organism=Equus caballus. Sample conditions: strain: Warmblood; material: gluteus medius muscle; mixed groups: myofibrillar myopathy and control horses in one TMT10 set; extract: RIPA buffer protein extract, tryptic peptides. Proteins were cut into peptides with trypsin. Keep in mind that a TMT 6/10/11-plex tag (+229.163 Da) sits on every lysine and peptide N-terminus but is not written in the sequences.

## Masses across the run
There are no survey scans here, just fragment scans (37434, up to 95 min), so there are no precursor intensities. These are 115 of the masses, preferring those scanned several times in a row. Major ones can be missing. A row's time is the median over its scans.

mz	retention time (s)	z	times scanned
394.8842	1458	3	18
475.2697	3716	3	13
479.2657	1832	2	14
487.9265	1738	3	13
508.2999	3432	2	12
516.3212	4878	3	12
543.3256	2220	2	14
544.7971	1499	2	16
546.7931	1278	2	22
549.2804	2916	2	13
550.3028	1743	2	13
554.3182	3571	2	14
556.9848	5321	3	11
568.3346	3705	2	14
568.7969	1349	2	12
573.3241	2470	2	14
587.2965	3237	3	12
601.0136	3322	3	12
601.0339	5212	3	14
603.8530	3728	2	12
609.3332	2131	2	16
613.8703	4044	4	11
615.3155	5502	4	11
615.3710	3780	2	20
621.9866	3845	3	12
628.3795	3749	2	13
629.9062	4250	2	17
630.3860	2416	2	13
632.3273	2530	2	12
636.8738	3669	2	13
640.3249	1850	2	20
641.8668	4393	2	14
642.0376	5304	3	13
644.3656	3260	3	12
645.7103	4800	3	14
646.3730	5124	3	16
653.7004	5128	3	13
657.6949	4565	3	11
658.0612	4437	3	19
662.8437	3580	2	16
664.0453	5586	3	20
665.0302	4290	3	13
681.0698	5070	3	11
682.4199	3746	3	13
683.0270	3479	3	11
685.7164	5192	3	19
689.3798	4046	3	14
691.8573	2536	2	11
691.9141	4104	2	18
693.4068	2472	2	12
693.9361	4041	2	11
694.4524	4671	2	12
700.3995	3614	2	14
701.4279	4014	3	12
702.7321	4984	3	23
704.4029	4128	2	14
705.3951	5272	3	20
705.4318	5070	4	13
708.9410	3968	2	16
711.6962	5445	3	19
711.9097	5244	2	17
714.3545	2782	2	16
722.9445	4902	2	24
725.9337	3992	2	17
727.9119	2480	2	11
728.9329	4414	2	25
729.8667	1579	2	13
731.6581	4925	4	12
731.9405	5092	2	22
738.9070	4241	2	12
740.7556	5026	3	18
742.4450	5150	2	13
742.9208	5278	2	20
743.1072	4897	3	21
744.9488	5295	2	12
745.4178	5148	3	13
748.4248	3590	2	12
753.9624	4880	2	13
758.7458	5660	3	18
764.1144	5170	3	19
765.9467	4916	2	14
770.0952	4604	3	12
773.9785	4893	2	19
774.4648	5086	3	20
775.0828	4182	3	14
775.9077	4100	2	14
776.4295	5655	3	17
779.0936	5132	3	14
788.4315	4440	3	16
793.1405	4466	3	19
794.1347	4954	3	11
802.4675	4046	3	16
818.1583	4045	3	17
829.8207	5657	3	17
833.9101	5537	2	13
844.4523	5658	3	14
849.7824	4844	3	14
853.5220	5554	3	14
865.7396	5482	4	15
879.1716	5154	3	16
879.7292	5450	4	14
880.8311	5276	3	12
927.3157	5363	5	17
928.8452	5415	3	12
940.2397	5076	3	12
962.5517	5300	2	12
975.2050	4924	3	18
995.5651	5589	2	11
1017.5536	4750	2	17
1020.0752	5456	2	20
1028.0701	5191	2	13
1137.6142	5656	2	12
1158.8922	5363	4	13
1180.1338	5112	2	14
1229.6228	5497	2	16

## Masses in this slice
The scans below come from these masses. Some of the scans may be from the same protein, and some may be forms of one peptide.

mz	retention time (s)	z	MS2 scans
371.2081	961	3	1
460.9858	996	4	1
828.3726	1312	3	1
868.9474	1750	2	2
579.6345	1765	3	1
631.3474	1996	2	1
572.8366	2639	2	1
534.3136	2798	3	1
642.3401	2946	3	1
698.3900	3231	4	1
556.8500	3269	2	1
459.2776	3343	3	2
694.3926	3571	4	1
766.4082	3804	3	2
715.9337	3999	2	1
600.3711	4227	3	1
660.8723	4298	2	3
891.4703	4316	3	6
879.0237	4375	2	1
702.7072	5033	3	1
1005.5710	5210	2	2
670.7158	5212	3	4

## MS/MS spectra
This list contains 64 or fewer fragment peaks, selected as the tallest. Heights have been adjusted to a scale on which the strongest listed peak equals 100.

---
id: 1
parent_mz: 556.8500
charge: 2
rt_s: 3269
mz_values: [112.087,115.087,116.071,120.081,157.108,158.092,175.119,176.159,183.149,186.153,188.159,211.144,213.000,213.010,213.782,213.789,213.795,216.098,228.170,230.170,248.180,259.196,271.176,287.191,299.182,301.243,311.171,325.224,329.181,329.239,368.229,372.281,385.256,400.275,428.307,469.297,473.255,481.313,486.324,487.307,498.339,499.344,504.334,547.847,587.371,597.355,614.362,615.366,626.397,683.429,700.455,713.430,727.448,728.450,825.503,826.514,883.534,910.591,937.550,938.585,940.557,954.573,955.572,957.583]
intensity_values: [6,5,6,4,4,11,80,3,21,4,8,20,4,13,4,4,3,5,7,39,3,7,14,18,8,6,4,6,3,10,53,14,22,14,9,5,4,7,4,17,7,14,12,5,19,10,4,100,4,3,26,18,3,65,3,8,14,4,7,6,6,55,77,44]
Putative peptide: GISQLPLR 0.99
Protein: Bifunctional purine biosynthesis protein ATIC (ATIC, F7C555)
Annotation:
112.09,imm R-NH3
157.11,y1-H2O
158.09,y1-NH3
175.12,y1
183.15,int. LP-CO
211.14,int. LP
216.10,int. SQ
230.17,tag ion
259.20,a1
271.18,y2-NH3
287.19,b1
311.17,int. ISQ-H2O
329.18,int. ISQ
368.23,y3-NH3
372.28,a2
385.26,y3
400.28,b2
469.30,b3-H2O
481.31,y4-NH3
487.31,b3
498.34,y4
547.85,precursor-H2O^2
587.37,a4
597.36,b4-H2O
615.37,b4
626.40,y5
700.46,a5
713.43,y6
728.45,b5
825.50,b6
826.51,y7
910.59,a7
938.59,b7

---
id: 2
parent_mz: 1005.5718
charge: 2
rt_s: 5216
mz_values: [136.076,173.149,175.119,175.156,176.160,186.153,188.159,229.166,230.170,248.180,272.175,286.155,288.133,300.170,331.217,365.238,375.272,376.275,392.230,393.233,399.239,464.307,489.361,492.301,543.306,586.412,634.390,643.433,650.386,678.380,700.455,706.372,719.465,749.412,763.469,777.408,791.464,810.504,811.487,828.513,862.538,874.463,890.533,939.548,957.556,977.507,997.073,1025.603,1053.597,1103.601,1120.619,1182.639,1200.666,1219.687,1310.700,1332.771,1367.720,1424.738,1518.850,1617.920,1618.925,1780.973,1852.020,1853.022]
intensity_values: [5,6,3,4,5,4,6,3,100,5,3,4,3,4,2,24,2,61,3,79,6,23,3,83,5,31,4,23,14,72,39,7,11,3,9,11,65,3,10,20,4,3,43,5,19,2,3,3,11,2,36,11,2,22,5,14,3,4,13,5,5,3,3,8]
Putative peptide: YVWLVYEQGGPLK 0.99
Protein: Phosphatidylethanolamine-binding protein 1 (PEBP1, A0A9L0SYJ1)
Annotation:
136.08,imm Y
230.17,tag ion
272.18,int. WL-CO
286.16,int. VW
300.17,int. WL
365.24,a1
376.28,y1
393.23,b1
399.24,int. VWL
464.31,a2
489.36,y2
492.30,b2
586.41,y3
643.43,y4
650.39,a3
678.38,b3
700.46,y5
763.47,a4
791.46,b4
811.49,y6-NH3
828.51,y6
862.54,a5
890.53,b5
939.55,y7-H2O
957.56,y7
1025.60,a6
1053.60,b6
1103.60,y8-NH3
1120.62,y8
1182.64,b7
1219.69,y9
1310.70,b8
1332.77,y10
1367.72,b9
1424.74,b10
1518.85,y11
1617.92,y12
1618.93,y12+i

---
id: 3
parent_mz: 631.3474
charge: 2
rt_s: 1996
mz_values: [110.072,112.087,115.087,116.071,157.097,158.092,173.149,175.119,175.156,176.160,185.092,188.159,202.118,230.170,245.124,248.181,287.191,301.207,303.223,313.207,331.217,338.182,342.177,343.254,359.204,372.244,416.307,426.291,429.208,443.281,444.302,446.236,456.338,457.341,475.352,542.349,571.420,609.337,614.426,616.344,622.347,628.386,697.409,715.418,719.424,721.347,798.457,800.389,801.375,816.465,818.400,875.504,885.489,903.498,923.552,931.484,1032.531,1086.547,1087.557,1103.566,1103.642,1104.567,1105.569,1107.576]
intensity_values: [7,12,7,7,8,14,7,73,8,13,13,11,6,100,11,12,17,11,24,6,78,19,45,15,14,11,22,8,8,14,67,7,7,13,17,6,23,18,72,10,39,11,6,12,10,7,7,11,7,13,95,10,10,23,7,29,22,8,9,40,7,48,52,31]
Putative peptide: TLPSSTSPSR 0.99
Protein: Zinc finger AN1-type containing 2B (ZFAND2B, A0A3Q2LGQ7)
Annotation:
112.09,imm R-NH3
157.10,int. PS-CO
158.09,y1-NH3
175.12,y1
185.09,int. PS
230.17,tag ion
245.12,y2-NH3
303.22,a1
331.22,b1
342.18,y3-NH3
359.20,y3
416.31,a2
426.29,b2-H2O
429.21,y4-NH3
444.30,b2
446.24,y4
622.35,precursor-H2O^2
628.39,b4
697.41,b5-H2O
715.42,b5
721.35,y7
798.46,b6-H2O
800.39,y8-H2O
801.38,y8-NH3
816.47,b6
818.40,y8
875.50,a7
885.49,b7-H2O
903.50,b7
931.48,y9

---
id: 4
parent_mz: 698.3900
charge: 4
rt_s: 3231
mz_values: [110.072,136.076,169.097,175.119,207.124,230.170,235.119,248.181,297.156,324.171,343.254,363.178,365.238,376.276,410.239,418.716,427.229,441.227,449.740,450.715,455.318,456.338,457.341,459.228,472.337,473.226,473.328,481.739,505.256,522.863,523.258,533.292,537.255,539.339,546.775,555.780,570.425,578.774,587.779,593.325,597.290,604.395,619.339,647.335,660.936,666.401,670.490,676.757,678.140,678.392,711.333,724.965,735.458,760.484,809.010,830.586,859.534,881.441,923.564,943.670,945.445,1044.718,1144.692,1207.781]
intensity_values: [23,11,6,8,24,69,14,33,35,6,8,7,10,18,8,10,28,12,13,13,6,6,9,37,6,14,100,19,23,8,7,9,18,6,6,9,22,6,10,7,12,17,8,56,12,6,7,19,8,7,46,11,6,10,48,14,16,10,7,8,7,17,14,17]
Putative peptide: YGM[Oxidation]NPHQTPAQLYTLKPK 0.99
Protein: Bifunctional purine biosynthesis protein ATIC (ATIC, F7C555)
Annotation:
110.07,imm H
136.08,imm Y
169.10,int. PA
207.12,int. PH-CO
230.17,tag ion
235.12,int. PH
297.16,int. PAQ
363.18,int. PHQ
365.24,a1
376.28,y1
410.24,int. PAQL
455.32,y2-H2O
472.34,y4^2
473.23,b6^2
473.33,y2
522.86,y5^2
533.29,b3-CH4SO
537.26,b7^2
578.77,b8-H2O^2
587.78,b8^2
597.29,b3
604.40,y6^2
647.34,b4-CH4SO
660.94,y7^2
711.33,b4
724.97,y8^2
735.46,int. YTLK
760.48,y9^2
809.01,y10^2
830.59,y3
859.53,y11^2
881.44,b6-CH4SO
923.56,y12^2
943.67,y4
945.45,b6
1044.72,y5
1207.78,y6

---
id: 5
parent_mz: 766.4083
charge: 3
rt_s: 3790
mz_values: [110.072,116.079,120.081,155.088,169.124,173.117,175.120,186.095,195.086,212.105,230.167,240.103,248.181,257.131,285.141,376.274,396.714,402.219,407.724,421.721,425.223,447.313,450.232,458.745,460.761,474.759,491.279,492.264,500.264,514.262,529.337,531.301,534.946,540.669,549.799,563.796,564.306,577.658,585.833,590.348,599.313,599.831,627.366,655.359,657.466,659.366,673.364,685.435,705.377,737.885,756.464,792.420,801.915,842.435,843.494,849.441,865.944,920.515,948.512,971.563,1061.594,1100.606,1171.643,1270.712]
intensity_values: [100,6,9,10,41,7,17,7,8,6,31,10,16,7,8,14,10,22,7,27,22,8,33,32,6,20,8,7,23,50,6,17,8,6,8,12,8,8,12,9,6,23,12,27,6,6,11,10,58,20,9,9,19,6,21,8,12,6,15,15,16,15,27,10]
Putative peptide: GFGVDHGQVAEQSAGVLQLR 0.99
Protein: Malonyl-CoA decarboxylase, mitochondrial (MLYCD, F6UPW1)
Annotation:
110.07,imm H
120.08,imm F
175.12,y1
195.09,int. HG
230.17,tag ion
421.72,b6^2
450.23,b7^2
491.28,b3
514.26,b8^2
563.80,b9^2
564.31,b9^2+i
590.35,b4
599.31,b10^2
685.44,y6
705.38,b5
842.44,b6
971.56,y9
1100.61,y10
1171.64,y11
1270.71,y12

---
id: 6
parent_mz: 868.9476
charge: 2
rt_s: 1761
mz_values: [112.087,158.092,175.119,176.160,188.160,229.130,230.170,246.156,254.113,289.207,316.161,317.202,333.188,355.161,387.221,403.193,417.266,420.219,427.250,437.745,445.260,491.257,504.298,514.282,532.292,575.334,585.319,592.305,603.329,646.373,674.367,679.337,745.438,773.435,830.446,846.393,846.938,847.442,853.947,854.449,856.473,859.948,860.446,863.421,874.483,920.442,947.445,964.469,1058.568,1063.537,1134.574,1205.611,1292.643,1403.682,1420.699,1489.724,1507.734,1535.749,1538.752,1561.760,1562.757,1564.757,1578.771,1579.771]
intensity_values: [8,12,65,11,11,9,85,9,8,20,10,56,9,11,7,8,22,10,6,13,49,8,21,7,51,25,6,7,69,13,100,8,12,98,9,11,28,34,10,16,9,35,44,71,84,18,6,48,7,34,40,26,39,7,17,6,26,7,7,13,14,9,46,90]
Putative peptide: SQSAAVTPSSTASSAR 0.99
Protein: ADRM1 26S proteasome ubiquitin receptor (ADRM1, F7DTG1)
Annotation:
112.09,imm R-NH3
158.09,y1-NH3
175.12,y1
229.13,y2-NH3
230.17,tag ion
246.16,y2
289.21,a1
316.16,y3-NH3
317.20,b1
333.19,y3
403.19,y4-NH3
417.27,a2
420.22,y4
427.25,b2-H2O
445.26,b2
491.26,y5
504.30,a3
514.28,b3-H2O
532.29,b3
575.33,a4
585.32,b4-H2O
592.31,y6
603.33,b4
646.37,a5
674.37,b5
679.34,y7
745.44,a6
773.44,b6
846.39,y9-NH3
856.47,b7-H2O
859.95,precursor-H2O^2
860.45,precursor-NH3^2
863.42,y9
874.48,b7
947.45,y10-NH3
964.47,y10
1058.57,b9
1063.54,y11
1134.57,y12
1205.61,y13
1292.64,y14
1403.68,y15-NH3
1420.70,y15

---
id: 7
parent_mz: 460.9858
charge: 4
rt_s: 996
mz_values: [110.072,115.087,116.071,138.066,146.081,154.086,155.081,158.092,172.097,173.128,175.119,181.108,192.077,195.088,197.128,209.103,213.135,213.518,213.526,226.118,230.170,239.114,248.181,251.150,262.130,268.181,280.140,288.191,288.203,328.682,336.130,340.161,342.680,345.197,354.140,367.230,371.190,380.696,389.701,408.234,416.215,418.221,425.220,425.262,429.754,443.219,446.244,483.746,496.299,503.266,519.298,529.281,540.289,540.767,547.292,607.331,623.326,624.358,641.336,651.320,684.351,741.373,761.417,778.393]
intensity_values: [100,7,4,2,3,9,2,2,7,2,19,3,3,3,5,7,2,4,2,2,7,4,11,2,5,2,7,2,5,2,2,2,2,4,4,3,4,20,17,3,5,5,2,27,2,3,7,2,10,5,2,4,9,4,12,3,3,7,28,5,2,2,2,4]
Putative peptide: DTTHGPQNHQAHLR 0.99
Protein: 10-formyltetrahydrofolate dehydrogenase (ALDH1L1, H9H007)
Annotation:
110.07,imm H
155.08,int. GP
158.09,y1-NH3
175.12,y1
181.11,int. AH-CO
195.09,int. HG
209.10,int. AH
213.14,y3^2
226.12,int. PQ
230.17,tag ion
239.11,int. TH
251.15,int. HL
288.20,y2
340.16,int. TTH
342.68,b4^2
345.20,b1
371.19,b5^2
408.23,y3-NH3
425.26,y3
446.24,b2
483.75,b7^2
496.30,y4
519.30,a3
529.28,b3-H2O
540.77,b8^2
547.29,b3
607.33,y5-NH3
624.36,y5
684.35,b4
741.37,b5
761.42,y6

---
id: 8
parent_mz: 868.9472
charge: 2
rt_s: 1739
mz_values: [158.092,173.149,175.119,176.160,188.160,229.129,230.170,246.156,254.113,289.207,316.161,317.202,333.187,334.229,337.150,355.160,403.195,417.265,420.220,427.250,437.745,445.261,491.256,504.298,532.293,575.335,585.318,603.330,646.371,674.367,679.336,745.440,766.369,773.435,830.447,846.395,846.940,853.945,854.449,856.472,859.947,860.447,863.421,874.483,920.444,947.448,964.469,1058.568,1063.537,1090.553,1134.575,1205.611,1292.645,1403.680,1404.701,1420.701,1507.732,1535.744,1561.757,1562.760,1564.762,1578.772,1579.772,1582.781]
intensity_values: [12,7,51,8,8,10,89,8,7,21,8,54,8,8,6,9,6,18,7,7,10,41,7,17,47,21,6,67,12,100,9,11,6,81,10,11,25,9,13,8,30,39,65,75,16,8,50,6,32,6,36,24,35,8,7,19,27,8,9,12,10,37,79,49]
The same precursor as scan 6 and at about the same time. Shared peaks include scan 6's y7, y9, y10, y11, y12, y13, y14 and y15.
Putative peptide: SQSAAVTPSSTASSAR 0.99
Protein: ADRM1 26S proteasome ubiquitin receptor (ADRM1, F7DTG1)
Annotation:
158.09,y1-NH3
175.12,y1
229.13,y2-NH3
230.17,tag ion
246.16,y2
289.21,a1
316.16,y3-NH3
317.20,b1
333.19,y3
403.20,y4-NH3
417.27,a2
420.22,y4
427.25,b2-H2O
445.26,b2
491.26,y5
504.30,a3
532.29,b3
575.34,a4
585.32,b4-H2O
603.33,b4
646.37,a5
674.37,b5
679.34,y7
745.44,a6
766.37,y8
773.44,b6
846.40,y9-NH3
856.47,b7-H2O
859.95,precursor-H2O^2
860.45,precursor-NH3^2
863.42,y9
874.48,b7
947.45,y10-NH3
964.47,y10
1058.57,b9
1063.54,y11
1134.58,y12
1205.61,y13
1292.65,y14
1403.68,y15-NH3
1404.70,y15-NH3+i
1420.70,y15

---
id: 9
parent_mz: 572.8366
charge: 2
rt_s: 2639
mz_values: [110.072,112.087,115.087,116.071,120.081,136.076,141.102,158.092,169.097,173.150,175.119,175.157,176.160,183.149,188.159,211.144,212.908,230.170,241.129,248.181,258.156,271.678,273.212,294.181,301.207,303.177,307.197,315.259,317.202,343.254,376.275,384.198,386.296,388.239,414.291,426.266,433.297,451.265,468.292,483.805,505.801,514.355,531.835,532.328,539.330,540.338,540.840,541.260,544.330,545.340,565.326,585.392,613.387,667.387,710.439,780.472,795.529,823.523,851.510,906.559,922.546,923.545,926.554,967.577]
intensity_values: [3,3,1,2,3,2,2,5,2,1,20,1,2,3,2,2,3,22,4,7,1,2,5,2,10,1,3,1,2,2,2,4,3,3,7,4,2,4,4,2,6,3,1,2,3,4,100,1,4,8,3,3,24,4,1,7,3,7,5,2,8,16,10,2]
Putative peptide: ALQAPLM[Oxidation]R 0.99
Protein: Malonyl-CoA decarboxylase, mitochondrial (MLYCD, F6UPW1)
Annotation:
112.09,imm R-NH3
158.09,y1-NH3
175.12,y1
230.17,tag ion
258.16,y2-CH4SO
273.21,a1
301.21,b1
386.30,a2
414.29,b2
468.29,y4-CH4SO
514.36,a3
539.33,y5-CH4SO
540.84,precursor-CH4SO^2
585.39,a4
613.39,b4
667.39,y6-CH4SO
710.44,b5
780.47,y7-CH4SO
795.53,a6
823.52,b6
906.56,b7-CH4SO

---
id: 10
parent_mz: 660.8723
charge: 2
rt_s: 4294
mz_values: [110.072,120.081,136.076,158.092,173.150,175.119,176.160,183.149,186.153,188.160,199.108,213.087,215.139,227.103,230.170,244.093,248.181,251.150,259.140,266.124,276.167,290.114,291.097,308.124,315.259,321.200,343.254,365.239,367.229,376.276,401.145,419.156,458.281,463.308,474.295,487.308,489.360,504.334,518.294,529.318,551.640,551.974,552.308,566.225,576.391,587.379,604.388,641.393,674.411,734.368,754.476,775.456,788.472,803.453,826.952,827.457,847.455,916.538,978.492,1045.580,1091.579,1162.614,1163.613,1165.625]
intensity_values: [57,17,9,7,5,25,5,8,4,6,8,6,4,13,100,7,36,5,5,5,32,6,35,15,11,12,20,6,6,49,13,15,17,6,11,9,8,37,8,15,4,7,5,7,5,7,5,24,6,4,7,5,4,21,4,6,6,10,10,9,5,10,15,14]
Putative peptide: LMLSELETR 0.99
Protein: Adenylate kinase 4, mitochondrial (AK4, F7AWU9)
Annotation:
158.09,y1-NH3
175.12,y1
230.17,tag ion
259.14,y2-NH3
276.17,y2
315.26,a1
343.25,b1
474.30,b2
518.29,y4
587.38,b3
674.41,b4
734.37,y6
775.46,a5
803.45,b5
847.46,y7
916.54,b6
978.49,y8
1045.58,b7

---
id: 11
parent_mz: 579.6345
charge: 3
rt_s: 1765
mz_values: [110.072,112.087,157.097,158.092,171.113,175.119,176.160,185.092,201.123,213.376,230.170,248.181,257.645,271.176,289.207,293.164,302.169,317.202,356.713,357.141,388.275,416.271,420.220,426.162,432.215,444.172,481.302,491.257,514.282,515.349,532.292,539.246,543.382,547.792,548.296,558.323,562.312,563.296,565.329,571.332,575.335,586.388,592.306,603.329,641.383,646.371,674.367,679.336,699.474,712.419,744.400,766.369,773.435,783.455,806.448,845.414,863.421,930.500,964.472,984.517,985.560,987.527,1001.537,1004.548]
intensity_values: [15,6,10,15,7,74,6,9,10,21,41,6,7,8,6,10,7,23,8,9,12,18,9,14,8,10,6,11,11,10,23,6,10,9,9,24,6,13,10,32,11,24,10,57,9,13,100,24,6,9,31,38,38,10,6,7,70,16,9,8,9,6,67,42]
Same neutral mass as scan 6, at another charge and at about the same time. Recurring here: scan 6's b6, y1, y4, y5, y6, y7, y9 and y10.
Putative peptide: SQSAAVTPSSTASSAR 0.99
Protein: ADRM1 26S proteasome ubiquitin receptor (ADRM1, F7DTG1)
Annotation:
112.09,imm R-NH3
157.10,int. PS-CO
158.09,y1-NH3
171.11,int. AV
175.12,y1
185.09,int. PS
201.12,int. VT
230.17,tag ion
289.21,a1
317.20,b1
420.22,y4
432.22,y9^2
491.26,y5
514.28,b3-H2O
532.29,b3
575.34,a4
592.31,y6
603.33,b4
646.37,a5
674.37,b5
679.34,y7
766.37,y8
773.44,b6
845.41,y9-H2O
863.42,y9
964.47,y10

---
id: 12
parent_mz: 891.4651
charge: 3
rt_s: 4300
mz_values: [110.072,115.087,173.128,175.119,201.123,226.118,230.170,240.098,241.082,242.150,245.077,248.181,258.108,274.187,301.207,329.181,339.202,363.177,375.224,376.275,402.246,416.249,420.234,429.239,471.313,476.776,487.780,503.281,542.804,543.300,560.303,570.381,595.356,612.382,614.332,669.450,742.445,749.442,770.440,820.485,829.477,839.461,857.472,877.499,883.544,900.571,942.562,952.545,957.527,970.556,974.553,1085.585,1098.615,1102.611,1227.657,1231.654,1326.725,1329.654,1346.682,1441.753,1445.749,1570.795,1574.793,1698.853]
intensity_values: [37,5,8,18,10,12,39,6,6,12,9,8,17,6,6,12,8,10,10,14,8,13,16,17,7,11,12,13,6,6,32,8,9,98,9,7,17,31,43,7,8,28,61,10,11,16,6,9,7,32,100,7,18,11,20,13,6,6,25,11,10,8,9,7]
Putative peptide: WSGPLSLQEVDEQPQHPLQVR 0.99
Protein: Phosphatidylethanolamine-binding protein 1 (PEBP1, A0A9L0SYJ1)
Annotation:
110.07,imm H
173.13,int. LS-CO
175.12,y1
201.12,int. LS
226.12,int. QP
230.17,tag ion
240.10,int. QE-H2O
242.15,int. LQ
245.08,int. DE
258.11,int. QE
274.19,y2
329.18,int. SLQ
339.20,int. PLQ
363.18,int. PQH
375.22,y6^2
402.25,y3
416.25,b1
487.78,y8^2
503.28,b2
543.30,y9-NH3^2
560.30,b3
595.36,y5-NH3
612.38,y5
742.45,a5
749.44,y6
770.44,b5
829.48,a6
839.46,b6-H2O
857.47,b6
877.50,y7
942.56,a7
952.55,b7-H2O
957.53,y8-NH3
970.56,b7
974.55,y8
1098.62,b8
1102.61,y9
1227.66,b9
1231.65,y10
1326.73,b10
1329.65,y11-NH3
1346.68,y11
1441.75,b11
1445.75,y12
1570.80,b12
1574.79,y13
1698.85,b13

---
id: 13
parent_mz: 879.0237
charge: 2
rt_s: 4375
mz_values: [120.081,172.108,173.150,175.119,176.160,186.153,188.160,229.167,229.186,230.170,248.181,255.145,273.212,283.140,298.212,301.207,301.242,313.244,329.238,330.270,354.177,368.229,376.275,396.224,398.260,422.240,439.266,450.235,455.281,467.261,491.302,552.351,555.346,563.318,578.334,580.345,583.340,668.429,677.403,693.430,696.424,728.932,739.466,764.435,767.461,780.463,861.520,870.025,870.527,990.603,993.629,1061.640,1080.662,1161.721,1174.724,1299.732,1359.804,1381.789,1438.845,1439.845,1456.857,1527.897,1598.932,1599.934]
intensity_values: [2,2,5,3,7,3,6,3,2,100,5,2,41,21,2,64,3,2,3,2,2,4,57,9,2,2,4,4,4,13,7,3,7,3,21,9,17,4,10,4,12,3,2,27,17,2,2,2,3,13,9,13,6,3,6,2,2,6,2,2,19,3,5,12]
Putative peptide: APGQLALLSVSDK 0.99
Protein: Bifunctional purine biosynthesis protein ATIC (ATIC, F7C555)
Annotation:
230.17,tag ion
273.21,a1
283.14,int. PGQ
298.21,int. LAL
301.21,b1
376.28,y1
396.22,int. PGQL
398.26,b2
439.27,y6^2
455.28,b3
467.26,int. PGQLA
491.30,y2
555.35,a4
578.33,y3
580.35,int. PGQLAL
583.34,b4
668.43,a5
677.40,y4
696.42,b5
728.93,y12^2
739.47,a6
764.44,y5
767.46,b6
870.03,precursor-H2O^2
870.53,precursor-NH3^2
990.60,y7
993.63,b8
1061.64,y8
1080.66,b9
1161.72,b10-H2O
1174.72,y9
1359.80,y11
1381.79,b12
1438.85,y12-H2O
1439.85,y12-H2O+i
1456.86,y12

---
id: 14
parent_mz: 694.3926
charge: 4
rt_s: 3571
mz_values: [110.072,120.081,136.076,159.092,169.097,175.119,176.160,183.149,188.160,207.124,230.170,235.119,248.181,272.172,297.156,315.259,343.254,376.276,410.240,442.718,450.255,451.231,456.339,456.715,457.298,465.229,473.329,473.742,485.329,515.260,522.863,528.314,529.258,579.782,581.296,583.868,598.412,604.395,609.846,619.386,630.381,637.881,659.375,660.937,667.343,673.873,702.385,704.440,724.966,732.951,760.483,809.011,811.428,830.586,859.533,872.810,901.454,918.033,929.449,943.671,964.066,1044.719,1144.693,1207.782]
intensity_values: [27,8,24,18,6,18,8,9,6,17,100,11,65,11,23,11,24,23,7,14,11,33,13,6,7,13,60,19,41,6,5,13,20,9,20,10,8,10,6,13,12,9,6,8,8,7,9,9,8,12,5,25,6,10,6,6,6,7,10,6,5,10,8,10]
Compared with scan 4, the neutral mass is about 15.99 Da lighter. The peaks in common include scan 4's y5^2, y6, y6^2, y7^2, y8^2, y9^2, y10^2 and y11^2. Shifted by that mass, divided by the ion's charge: that scan's b3 to 581.30, b6 to 929.45, b6^2 to 465.23, b7^2 to 529.26, b8^2 to 579.78.
Putative peptide: YGMNPHQTPAQLYTLKPK 0.99
Protein: Bifunctional purine biosynthesis protein ATIC (ATIC, F7C555)
Annotation:
110.07,imm H
136.08,imm Y
230.17,tag ion
297.16,int. PAQ
376.28,y1
410.24,int. PAQL
450.26,b2
456.72,b6-NH3^2
465.23,b6^2
473.33,y2
522.86,y5^2
529.26,b7^2
579.78,b8^2
581.30,b3
604.40,y6^2
660.94,y7^2
724.97,y8^2
760.48,y9^2
809.01,y10^2
830.59,y3
859.53,y11^2
901.45,a6
929.45,b6
943.67,y4
1044.72,y5
1207.78,y6

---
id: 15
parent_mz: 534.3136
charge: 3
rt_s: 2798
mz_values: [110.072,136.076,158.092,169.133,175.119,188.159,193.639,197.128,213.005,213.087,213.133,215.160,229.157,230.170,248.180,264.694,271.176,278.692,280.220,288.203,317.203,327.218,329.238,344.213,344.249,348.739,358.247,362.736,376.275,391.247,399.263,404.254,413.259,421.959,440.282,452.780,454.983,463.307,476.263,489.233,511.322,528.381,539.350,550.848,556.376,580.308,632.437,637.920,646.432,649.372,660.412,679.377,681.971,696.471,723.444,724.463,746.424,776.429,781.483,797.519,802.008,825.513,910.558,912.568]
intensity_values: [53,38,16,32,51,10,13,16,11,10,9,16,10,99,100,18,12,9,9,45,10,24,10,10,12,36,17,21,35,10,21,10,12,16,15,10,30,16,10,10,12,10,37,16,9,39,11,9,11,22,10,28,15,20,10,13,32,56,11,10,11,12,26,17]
Putative peptide: RAVPATPVYELR 0.99
Protein: Malonyl-CoA decarboxylase, mitochondrial (MLYCD, F6UPW1)
Annotation:
136.08,imm Y
158.09,y1-NH3
175.12,y1
193.64,b1^2
229.16,b2^2
230.17,tag ion
271.18,y2-NH3
278.69,b3^2
288.20,y2
327.22,b4^2
362.74,b5^2
404.25,b6-H2O^2
413.26,b6^2
440.28,b2-NH3
452.78,b7-H2O^2
489.23,int. PVYE
511.32,b8^2
528.38,a3
539.35,b3-NH3
556.38,b3
580.31,y4
679.38,y5
696.47,a5
724.46,b5
776.43,y6
797.52,a6
825.51,b6

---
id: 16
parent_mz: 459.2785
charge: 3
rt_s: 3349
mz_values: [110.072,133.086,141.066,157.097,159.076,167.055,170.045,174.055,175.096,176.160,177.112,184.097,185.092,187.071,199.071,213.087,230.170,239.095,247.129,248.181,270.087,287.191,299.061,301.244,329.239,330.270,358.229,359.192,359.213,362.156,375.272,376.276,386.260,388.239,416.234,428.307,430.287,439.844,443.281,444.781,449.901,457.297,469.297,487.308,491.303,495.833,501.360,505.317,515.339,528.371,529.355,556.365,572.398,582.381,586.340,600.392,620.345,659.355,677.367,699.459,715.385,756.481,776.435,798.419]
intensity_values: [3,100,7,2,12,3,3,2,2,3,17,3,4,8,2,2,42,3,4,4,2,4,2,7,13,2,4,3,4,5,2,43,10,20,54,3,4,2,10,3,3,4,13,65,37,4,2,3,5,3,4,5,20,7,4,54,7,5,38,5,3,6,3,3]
Putative peptide: VGTLVGEDK 0.99
Protein: NADH dehydrogenase [ubiquinone] 1 alpha subcomplex subunit 12 (NDUFA12, F6UTA5)
Annotation:
141.07,int. GT-H2O
157.10,int. VG
159.08,int. GT
187.07,int. GE
230.17,tag ion
301.24,a1
329.24,b1
376.28,y1
386.26,b2
469.30,b3-H2O
487.31,b3
491.30,y2
572.40,a4
582.38,b4-H2O
600.39,b4
620.35,y3
659.36,y4-H2O
677.37,y4
699.46,b5
756.48,b6
776.44,y5

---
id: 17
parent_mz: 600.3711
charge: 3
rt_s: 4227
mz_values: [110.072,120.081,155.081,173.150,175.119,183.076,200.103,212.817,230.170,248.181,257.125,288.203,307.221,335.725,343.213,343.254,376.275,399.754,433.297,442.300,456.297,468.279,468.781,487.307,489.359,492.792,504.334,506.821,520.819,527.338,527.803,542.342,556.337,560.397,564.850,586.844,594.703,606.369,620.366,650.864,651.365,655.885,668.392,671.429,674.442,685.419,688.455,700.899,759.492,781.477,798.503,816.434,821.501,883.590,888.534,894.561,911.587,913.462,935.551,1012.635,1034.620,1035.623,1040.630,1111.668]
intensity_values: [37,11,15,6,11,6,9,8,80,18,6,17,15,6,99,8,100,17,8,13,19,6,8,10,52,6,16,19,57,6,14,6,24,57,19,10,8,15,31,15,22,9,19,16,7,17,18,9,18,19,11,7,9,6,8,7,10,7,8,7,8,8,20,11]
Putative peptide: LRADLLEAQALK 0.99
Protein: Malonyl-CoA decarboxylase, mitochondrial (MLYCD, F6UPW1)
Annotation:
200.10,int. AQ
230.17,tag ion
343.21,b4^2
343.25,b1
376.28,y1
399.75,b5^2
456.30,b6^2
489.36,y2
520.82,b7^2
556.34,b8^2
560.40,y3
594.70,precursor-NH3^3
606.37,y9-H2O^2
620.37,b9^2
655.89,b10^2
668.39,b4-NH3
671.43,y4-NH3
685.42,b4
688.46,y4
759.49,y5
781.48,b5-NH3
798.50,b5
883.59,a6
888.53,y6
894.56,b6-NH3
911.59,b6
1012.64,a7
1040.63,b7
1111.67,b8

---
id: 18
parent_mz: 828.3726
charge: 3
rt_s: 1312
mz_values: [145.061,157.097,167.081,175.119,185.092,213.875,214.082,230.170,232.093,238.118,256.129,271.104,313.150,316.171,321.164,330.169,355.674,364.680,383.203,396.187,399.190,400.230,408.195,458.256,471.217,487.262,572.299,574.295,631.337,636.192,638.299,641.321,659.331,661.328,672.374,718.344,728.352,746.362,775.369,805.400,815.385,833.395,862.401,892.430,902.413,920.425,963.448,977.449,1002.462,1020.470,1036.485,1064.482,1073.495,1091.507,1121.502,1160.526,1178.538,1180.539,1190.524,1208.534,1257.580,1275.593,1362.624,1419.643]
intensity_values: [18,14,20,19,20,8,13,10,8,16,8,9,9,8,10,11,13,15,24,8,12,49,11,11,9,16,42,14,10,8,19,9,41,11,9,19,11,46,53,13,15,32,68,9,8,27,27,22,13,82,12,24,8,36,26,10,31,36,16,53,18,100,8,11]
Putative peptide: GGGGNSSSSGSGSPSAGTSGGSSSPGAR 0.99
Protein: Aspartyl/asparaginyl beta-hydroxylase (ASPH, A0A3Q2LSJ6)
Annotation:
145.06,int. SG
157.10,int. SP-CO
167.08,int. SP-H2O
175.12,y1
185.09,int. SP
214.08,int. SSG-H2O
230.17,tag ion
232.09,int. SSG
238.12,int. PSA-H2O
256.13,int. PSA
313.15,int. PSAG
383.20,y4-NH3
400.23,y4
458.26,b4
487.26,y5
572.30,b5
574.30,y6
631.34,a6
638.30,y15^2
641.32,b6-H2O
659.33,b6
661.33,y7
718.34,y8
728.35,b7-H2O
746.36,b7
775.37,y9
805.40,a8
815.39,b8-H2O
833.40,b8
862.40,y10
892.43,a9
902.41,b9-H2O
920.43,b9
963.45,y11
977.45,b10
1002.46,y12-H2O
1020.47,y12
1036.49,a11
1064.48,b11
1073.50,y13-H2O
1091.51,y13
1121.50,b12
1160.53,y14-H2O
1178.54,y14
1180.54,a13
1190.52,b13-H2O
1208.53,b13
1257.58,y15-H2O
1275.59,y15
1362.62,y16
1419.64,y17

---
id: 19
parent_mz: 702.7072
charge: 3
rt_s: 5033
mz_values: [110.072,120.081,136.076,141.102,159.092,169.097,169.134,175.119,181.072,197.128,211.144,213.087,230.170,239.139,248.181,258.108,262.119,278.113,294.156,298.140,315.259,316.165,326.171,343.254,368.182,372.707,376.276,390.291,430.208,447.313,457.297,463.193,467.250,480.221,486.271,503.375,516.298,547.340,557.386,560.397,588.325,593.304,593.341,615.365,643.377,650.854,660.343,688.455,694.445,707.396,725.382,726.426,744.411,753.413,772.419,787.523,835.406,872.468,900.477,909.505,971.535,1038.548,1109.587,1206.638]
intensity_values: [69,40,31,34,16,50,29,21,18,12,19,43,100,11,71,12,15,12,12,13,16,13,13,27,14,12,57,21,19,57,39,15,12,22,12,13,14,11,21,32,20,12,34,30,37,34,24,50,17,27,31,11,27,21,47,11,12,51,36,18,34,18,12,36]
Putative peptide: INWEQPAEAIHNWIR 0.99
Protein: 10-formyltetrahydrofolate dehydrogenase (ALDH1L1, H9H007)
Annotation:
110.07,imm H
159.09,imm W
175.12,y1
230.17,tag ion
298.14,int. PAE
315.26,a1
343.25,b1
457.30,b2
588.33,y4
643.38,b3
725.38,y5
772.42,b4
900.48,b5
909.51,y7
1038.55,y8
1109.59,y9
1206.64,y10
Probable second peptide in the scan: GQTVEQVYNAVGALAK (3+), giving y1 376.28, y2 447.31, b3 516.30, y3 560.40, b4 615.37, y5 688.46, b5 744.41, y6 787.52, b6 872.47, b7 971.54

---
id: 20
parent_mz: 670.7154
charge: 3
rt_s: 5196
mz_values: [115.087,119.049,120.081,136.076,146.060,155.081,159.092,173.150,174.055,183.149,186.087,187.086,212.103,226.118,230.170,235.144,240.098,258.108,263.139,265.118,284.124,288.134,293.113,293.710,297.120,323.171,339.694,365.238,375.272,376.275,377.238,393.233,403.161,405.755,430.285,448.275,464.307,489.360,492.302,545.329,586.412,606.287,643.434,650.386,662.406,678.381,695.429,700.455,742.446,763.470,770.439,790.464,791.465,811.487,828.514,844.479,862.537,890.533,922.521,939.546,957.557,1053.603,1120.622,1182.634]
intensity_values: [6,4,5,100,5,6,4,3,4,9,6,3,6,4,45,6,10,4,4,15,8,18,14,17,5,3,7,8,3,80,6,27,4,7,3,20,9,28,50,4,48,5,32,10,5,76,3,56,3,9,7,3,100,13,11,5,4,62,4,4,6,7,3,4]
Same neutral mass as scan 2, in a different charge state and at about the same time. The peaks in common include scan 2's y1, y2, y3, y4, y5, y6, y7 and y8.
Putative peptide: YVWLVYEQGGPLK 0.99
Protein: Phosphatidylethanolamine-binding protein 1 (PEBP1, A0A9L0SYJ1)
Annotation:
136.08,imm Y
155.08,int. GP
159.09,imm W
186.09,int. QG
212.10,int. GGP
230.17,tag ion
235.14,int. VY-CO
240.10,int. EQ-H2O
258.11,int. EQ
263.14,int. VY
265.12,int. YE-CO
293.11,int. YE
293.71,y3^2
365.24,a1
376.28,y1
393.23,b1
464.31,a2
489.36,y2
492.30,b2
586.41,y3
643.43,y4
650.39,a3
678.38,b3
700.46,y5
763.47,a4
791.47,b4
811.49,y6-NH3
828.51,y6
862.54,a5
890.53,b5
939.55,y7-H2O
957.56,y7
1053.60,b6
1120.62,y8
1182.63,b7

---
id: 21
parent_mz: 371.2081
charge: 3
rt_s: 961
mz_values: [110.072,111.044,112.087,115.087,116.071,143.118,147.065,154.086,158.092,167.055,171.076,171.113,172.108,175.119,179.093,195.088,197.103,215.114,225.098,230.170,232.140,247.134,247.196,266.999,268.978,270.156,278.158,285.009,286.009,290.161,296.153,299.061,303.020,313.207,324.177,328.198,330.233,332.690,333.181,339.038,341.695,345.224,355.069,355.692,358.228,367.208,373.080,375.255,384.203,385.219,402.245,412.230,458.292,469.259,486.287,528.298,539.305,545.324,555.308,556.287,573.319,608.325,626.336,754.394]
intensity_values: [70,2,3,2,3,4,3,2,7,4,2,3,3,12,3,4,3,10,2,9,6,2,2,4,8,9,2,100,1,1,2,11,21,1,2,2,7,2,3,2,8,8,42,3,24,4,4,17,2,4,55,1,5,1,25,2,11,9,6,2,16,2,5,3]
Putative peptide: QQSHGLGR 0.99
Protein: Solute carrier family 25 member 12 (SLC25A12, F6Z6J3)
Annotation:
110.07,imm H
112.09,imm R-NH3
143.12,int. GL-CO
158.09,y1-NH3
171.11,int. GL
175.12,y1
195.09,int. HG
197.10,int. SH-CO
215.11,y2-NH3
225.10,int. SH
230.17,tag ion
232.14,y2
270.16,y5^2
328.20,y3-NH3
330.23,a1
345.22,y3
355.69,b4^2
358.23,b1
384.20,b5^2
385.22,y4-NH3
402.25,y4
458.29,a2
469.26,b7^2
486.29,b2
539.31,y5
545.32,a3
555.31,b3-H2O
556.29,b3-NH3
573.32,b3
608.33,y6-H2O
626.34,y6
754.39,y7

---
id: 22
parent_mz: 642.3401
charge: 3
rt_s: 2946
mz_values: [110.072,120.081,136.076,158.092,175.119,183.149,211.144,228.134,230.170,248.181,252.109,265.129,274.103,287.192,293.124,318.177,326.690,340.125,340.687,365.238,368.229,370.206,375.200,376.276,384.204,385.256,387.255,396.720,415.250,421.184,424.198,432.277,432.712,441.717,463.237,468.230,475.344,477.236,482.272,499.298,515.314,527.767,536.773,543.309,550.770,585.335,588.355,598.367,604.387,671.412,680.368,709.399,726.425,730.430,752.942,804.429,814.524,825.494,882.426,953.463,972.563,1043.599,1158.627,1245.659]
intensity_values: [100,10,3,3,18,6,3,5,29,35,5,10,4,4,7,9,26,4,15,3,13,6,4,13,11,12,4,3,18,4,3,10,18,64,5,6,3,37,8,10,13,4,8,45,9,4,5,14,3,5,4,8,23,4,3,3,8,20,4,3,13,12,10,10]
Putative peptide: GQQHSDAFVQVNPLR 0.99
Protein: glutathione transferase (A0A5F5PNV1)
Annotation:
110.07,imm H
120.08,imm F
158.09,y1-NH3
175.12,y1
183.15,int. PL-CO
211.14,int. PL
228.13,int. VQ
230.17,tag ion
274.10,int. SDA
287.19,b1
318.18,int. AFV
340.13,int. HSD
340.69,b4^2
368.23,y3-NH3
375.20,b5-H2O^2
384.20,b5^2
385.26,y3
387.26,a2
415.25,b2
432.71,b6-H2O^2
441.72,b6^2
468.23,b7-H2O^2
477.24,b7^2
482.27,y4-NH3
499.30,y4
515.31,a3
543.31,b3
550.77,b8^2
598.37,y5
680.37,b4
709.40,y6-NH3
726.43,y6
825.49,y7
882.43,b6
953.46,b7
972.56,y8
1043.60,y9
1158.63,y10
1245.66,y11

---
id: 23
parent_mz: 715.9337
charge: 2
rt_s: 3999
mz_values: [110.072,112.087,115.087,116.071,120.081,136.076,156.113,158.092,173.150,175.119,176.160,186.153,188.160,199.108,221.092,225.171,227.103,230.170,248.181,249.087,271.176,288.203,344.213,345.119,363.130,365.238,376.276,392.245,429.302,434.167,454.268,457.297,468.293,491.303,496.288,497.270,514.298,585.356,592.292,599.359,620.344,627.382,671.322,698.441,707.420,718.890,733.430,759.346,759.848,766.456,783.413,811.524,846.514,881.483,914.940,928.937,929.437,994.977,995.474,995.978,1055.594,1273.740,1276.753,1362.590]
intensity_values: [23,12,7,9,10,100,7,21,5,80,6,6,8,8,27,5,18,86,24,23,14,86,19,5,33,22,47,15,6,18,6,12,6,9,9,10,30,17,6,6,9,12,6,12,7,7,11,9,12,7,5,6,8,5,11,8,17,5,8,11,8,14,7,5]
Putative peptide: NLQLLEDK 0.99
Protein: glutathione transferase (A0A5F5PNV1)
Annotation:
230.17,tag ion
344.21,b1
376.28,y1
429.30,a2
457.30,b2
491.30,y2
585.36,b3
620.34,y3
698.44,b4
707.42,precursor-NH3^2
733.43,y4
811.52,b5
846.51,y5
1055.59,b7

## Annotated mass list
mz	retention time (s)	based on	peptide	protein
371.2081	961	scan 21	QQSHGLGR	SLC25A12
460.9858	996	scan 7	DTTHGPQNHQAHLR	ALDH1L1
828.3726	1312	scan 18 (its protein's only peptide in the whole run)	GGGGNSSSSGSGSPSAGTSGGSSSPGAR	ASPH (rests on one peptide)
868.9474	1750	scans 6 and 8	SQSAAVTPSSTASSAR	ADRM1
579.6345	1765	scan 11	SQSAAVTPSSTASSAR	ADRM1
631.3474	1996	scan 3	TLPSSTSPSR	ZFAND2B
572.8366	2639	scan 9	ALQAPLM[Oxidation]R	MLYCD
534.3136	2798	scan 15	RAVPATPVYELR	MLYCD
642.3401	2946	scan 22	GQQHSDAFVQVNPLR	glutathione transferase (A0A5F5PNV1)
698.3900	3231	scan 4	YGM[Oxidation]NPHQTPAQLYTLKPK	ATIC
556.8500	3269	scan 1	GISQLPLR	ATIC
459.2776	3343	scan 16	VGTLVGEDK	NDUFA12
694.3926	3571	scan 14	YGMNPHQTPAQLYTLKPK	ATIC
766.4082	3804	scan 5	GFGVDHGQVAEQSAGVLQLR	MLYCD
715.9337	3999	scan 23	NLQLLEDK	glutathione transferase (A0A5F5PNV1)
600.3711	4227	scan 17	LRADLLEAQALK	MLYCD
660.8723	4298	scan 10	LMLSELETR	AK4
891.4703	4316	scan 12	WSGPLSLQEVDEQPQHPLQVR	PEBP1
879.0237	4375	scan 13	APGQLALLSVSDK	ATIC
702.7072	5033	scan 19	INWEQPAEAIHNWIR	ALDH1L1
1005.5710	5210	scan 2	YVWLVYEQGGPLK	PEBP1
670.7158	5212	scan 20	YVWLVYEQGGPLK	PEBP1

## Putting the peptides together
- Scans 1, 4, 13 and 14: 3 peptides of Bifunctional purine biosynthesis protein ATIC (ATIC, F7C555). These scans cover residues 2-14 and 200-225 of its 618 residues.
- Scans 2, 12 and 20: 2 peptides of Phosphatidylethanolamine-binding protein 1 (PEBP1, A0A9L0SYJ1). These scans cover residues 8-28 and 120-132 of its 209 residues.
- Scans 5, 9, 15 and 17: 4 peptides of Malonyl-CoA decarboxylase, mitochondrial (MLYCD, F6UPW1). These scans cover residues 48-59, 96-115, 159-170 and 395-402 of its 495 residues.
- Scans 7 and 19: 2 peptides of 10-formyltetrahydrofolate dehydrogenase (ALDH1L1, H9H007). These scans cover residues 211-225 and 755-768 of its 914 residues.
- Scans 22 and 23: 2 peptides of glutathione transferase (A0A5F5PNV1). These scans cover residues 38-52 and 143-150 of its 264 residues.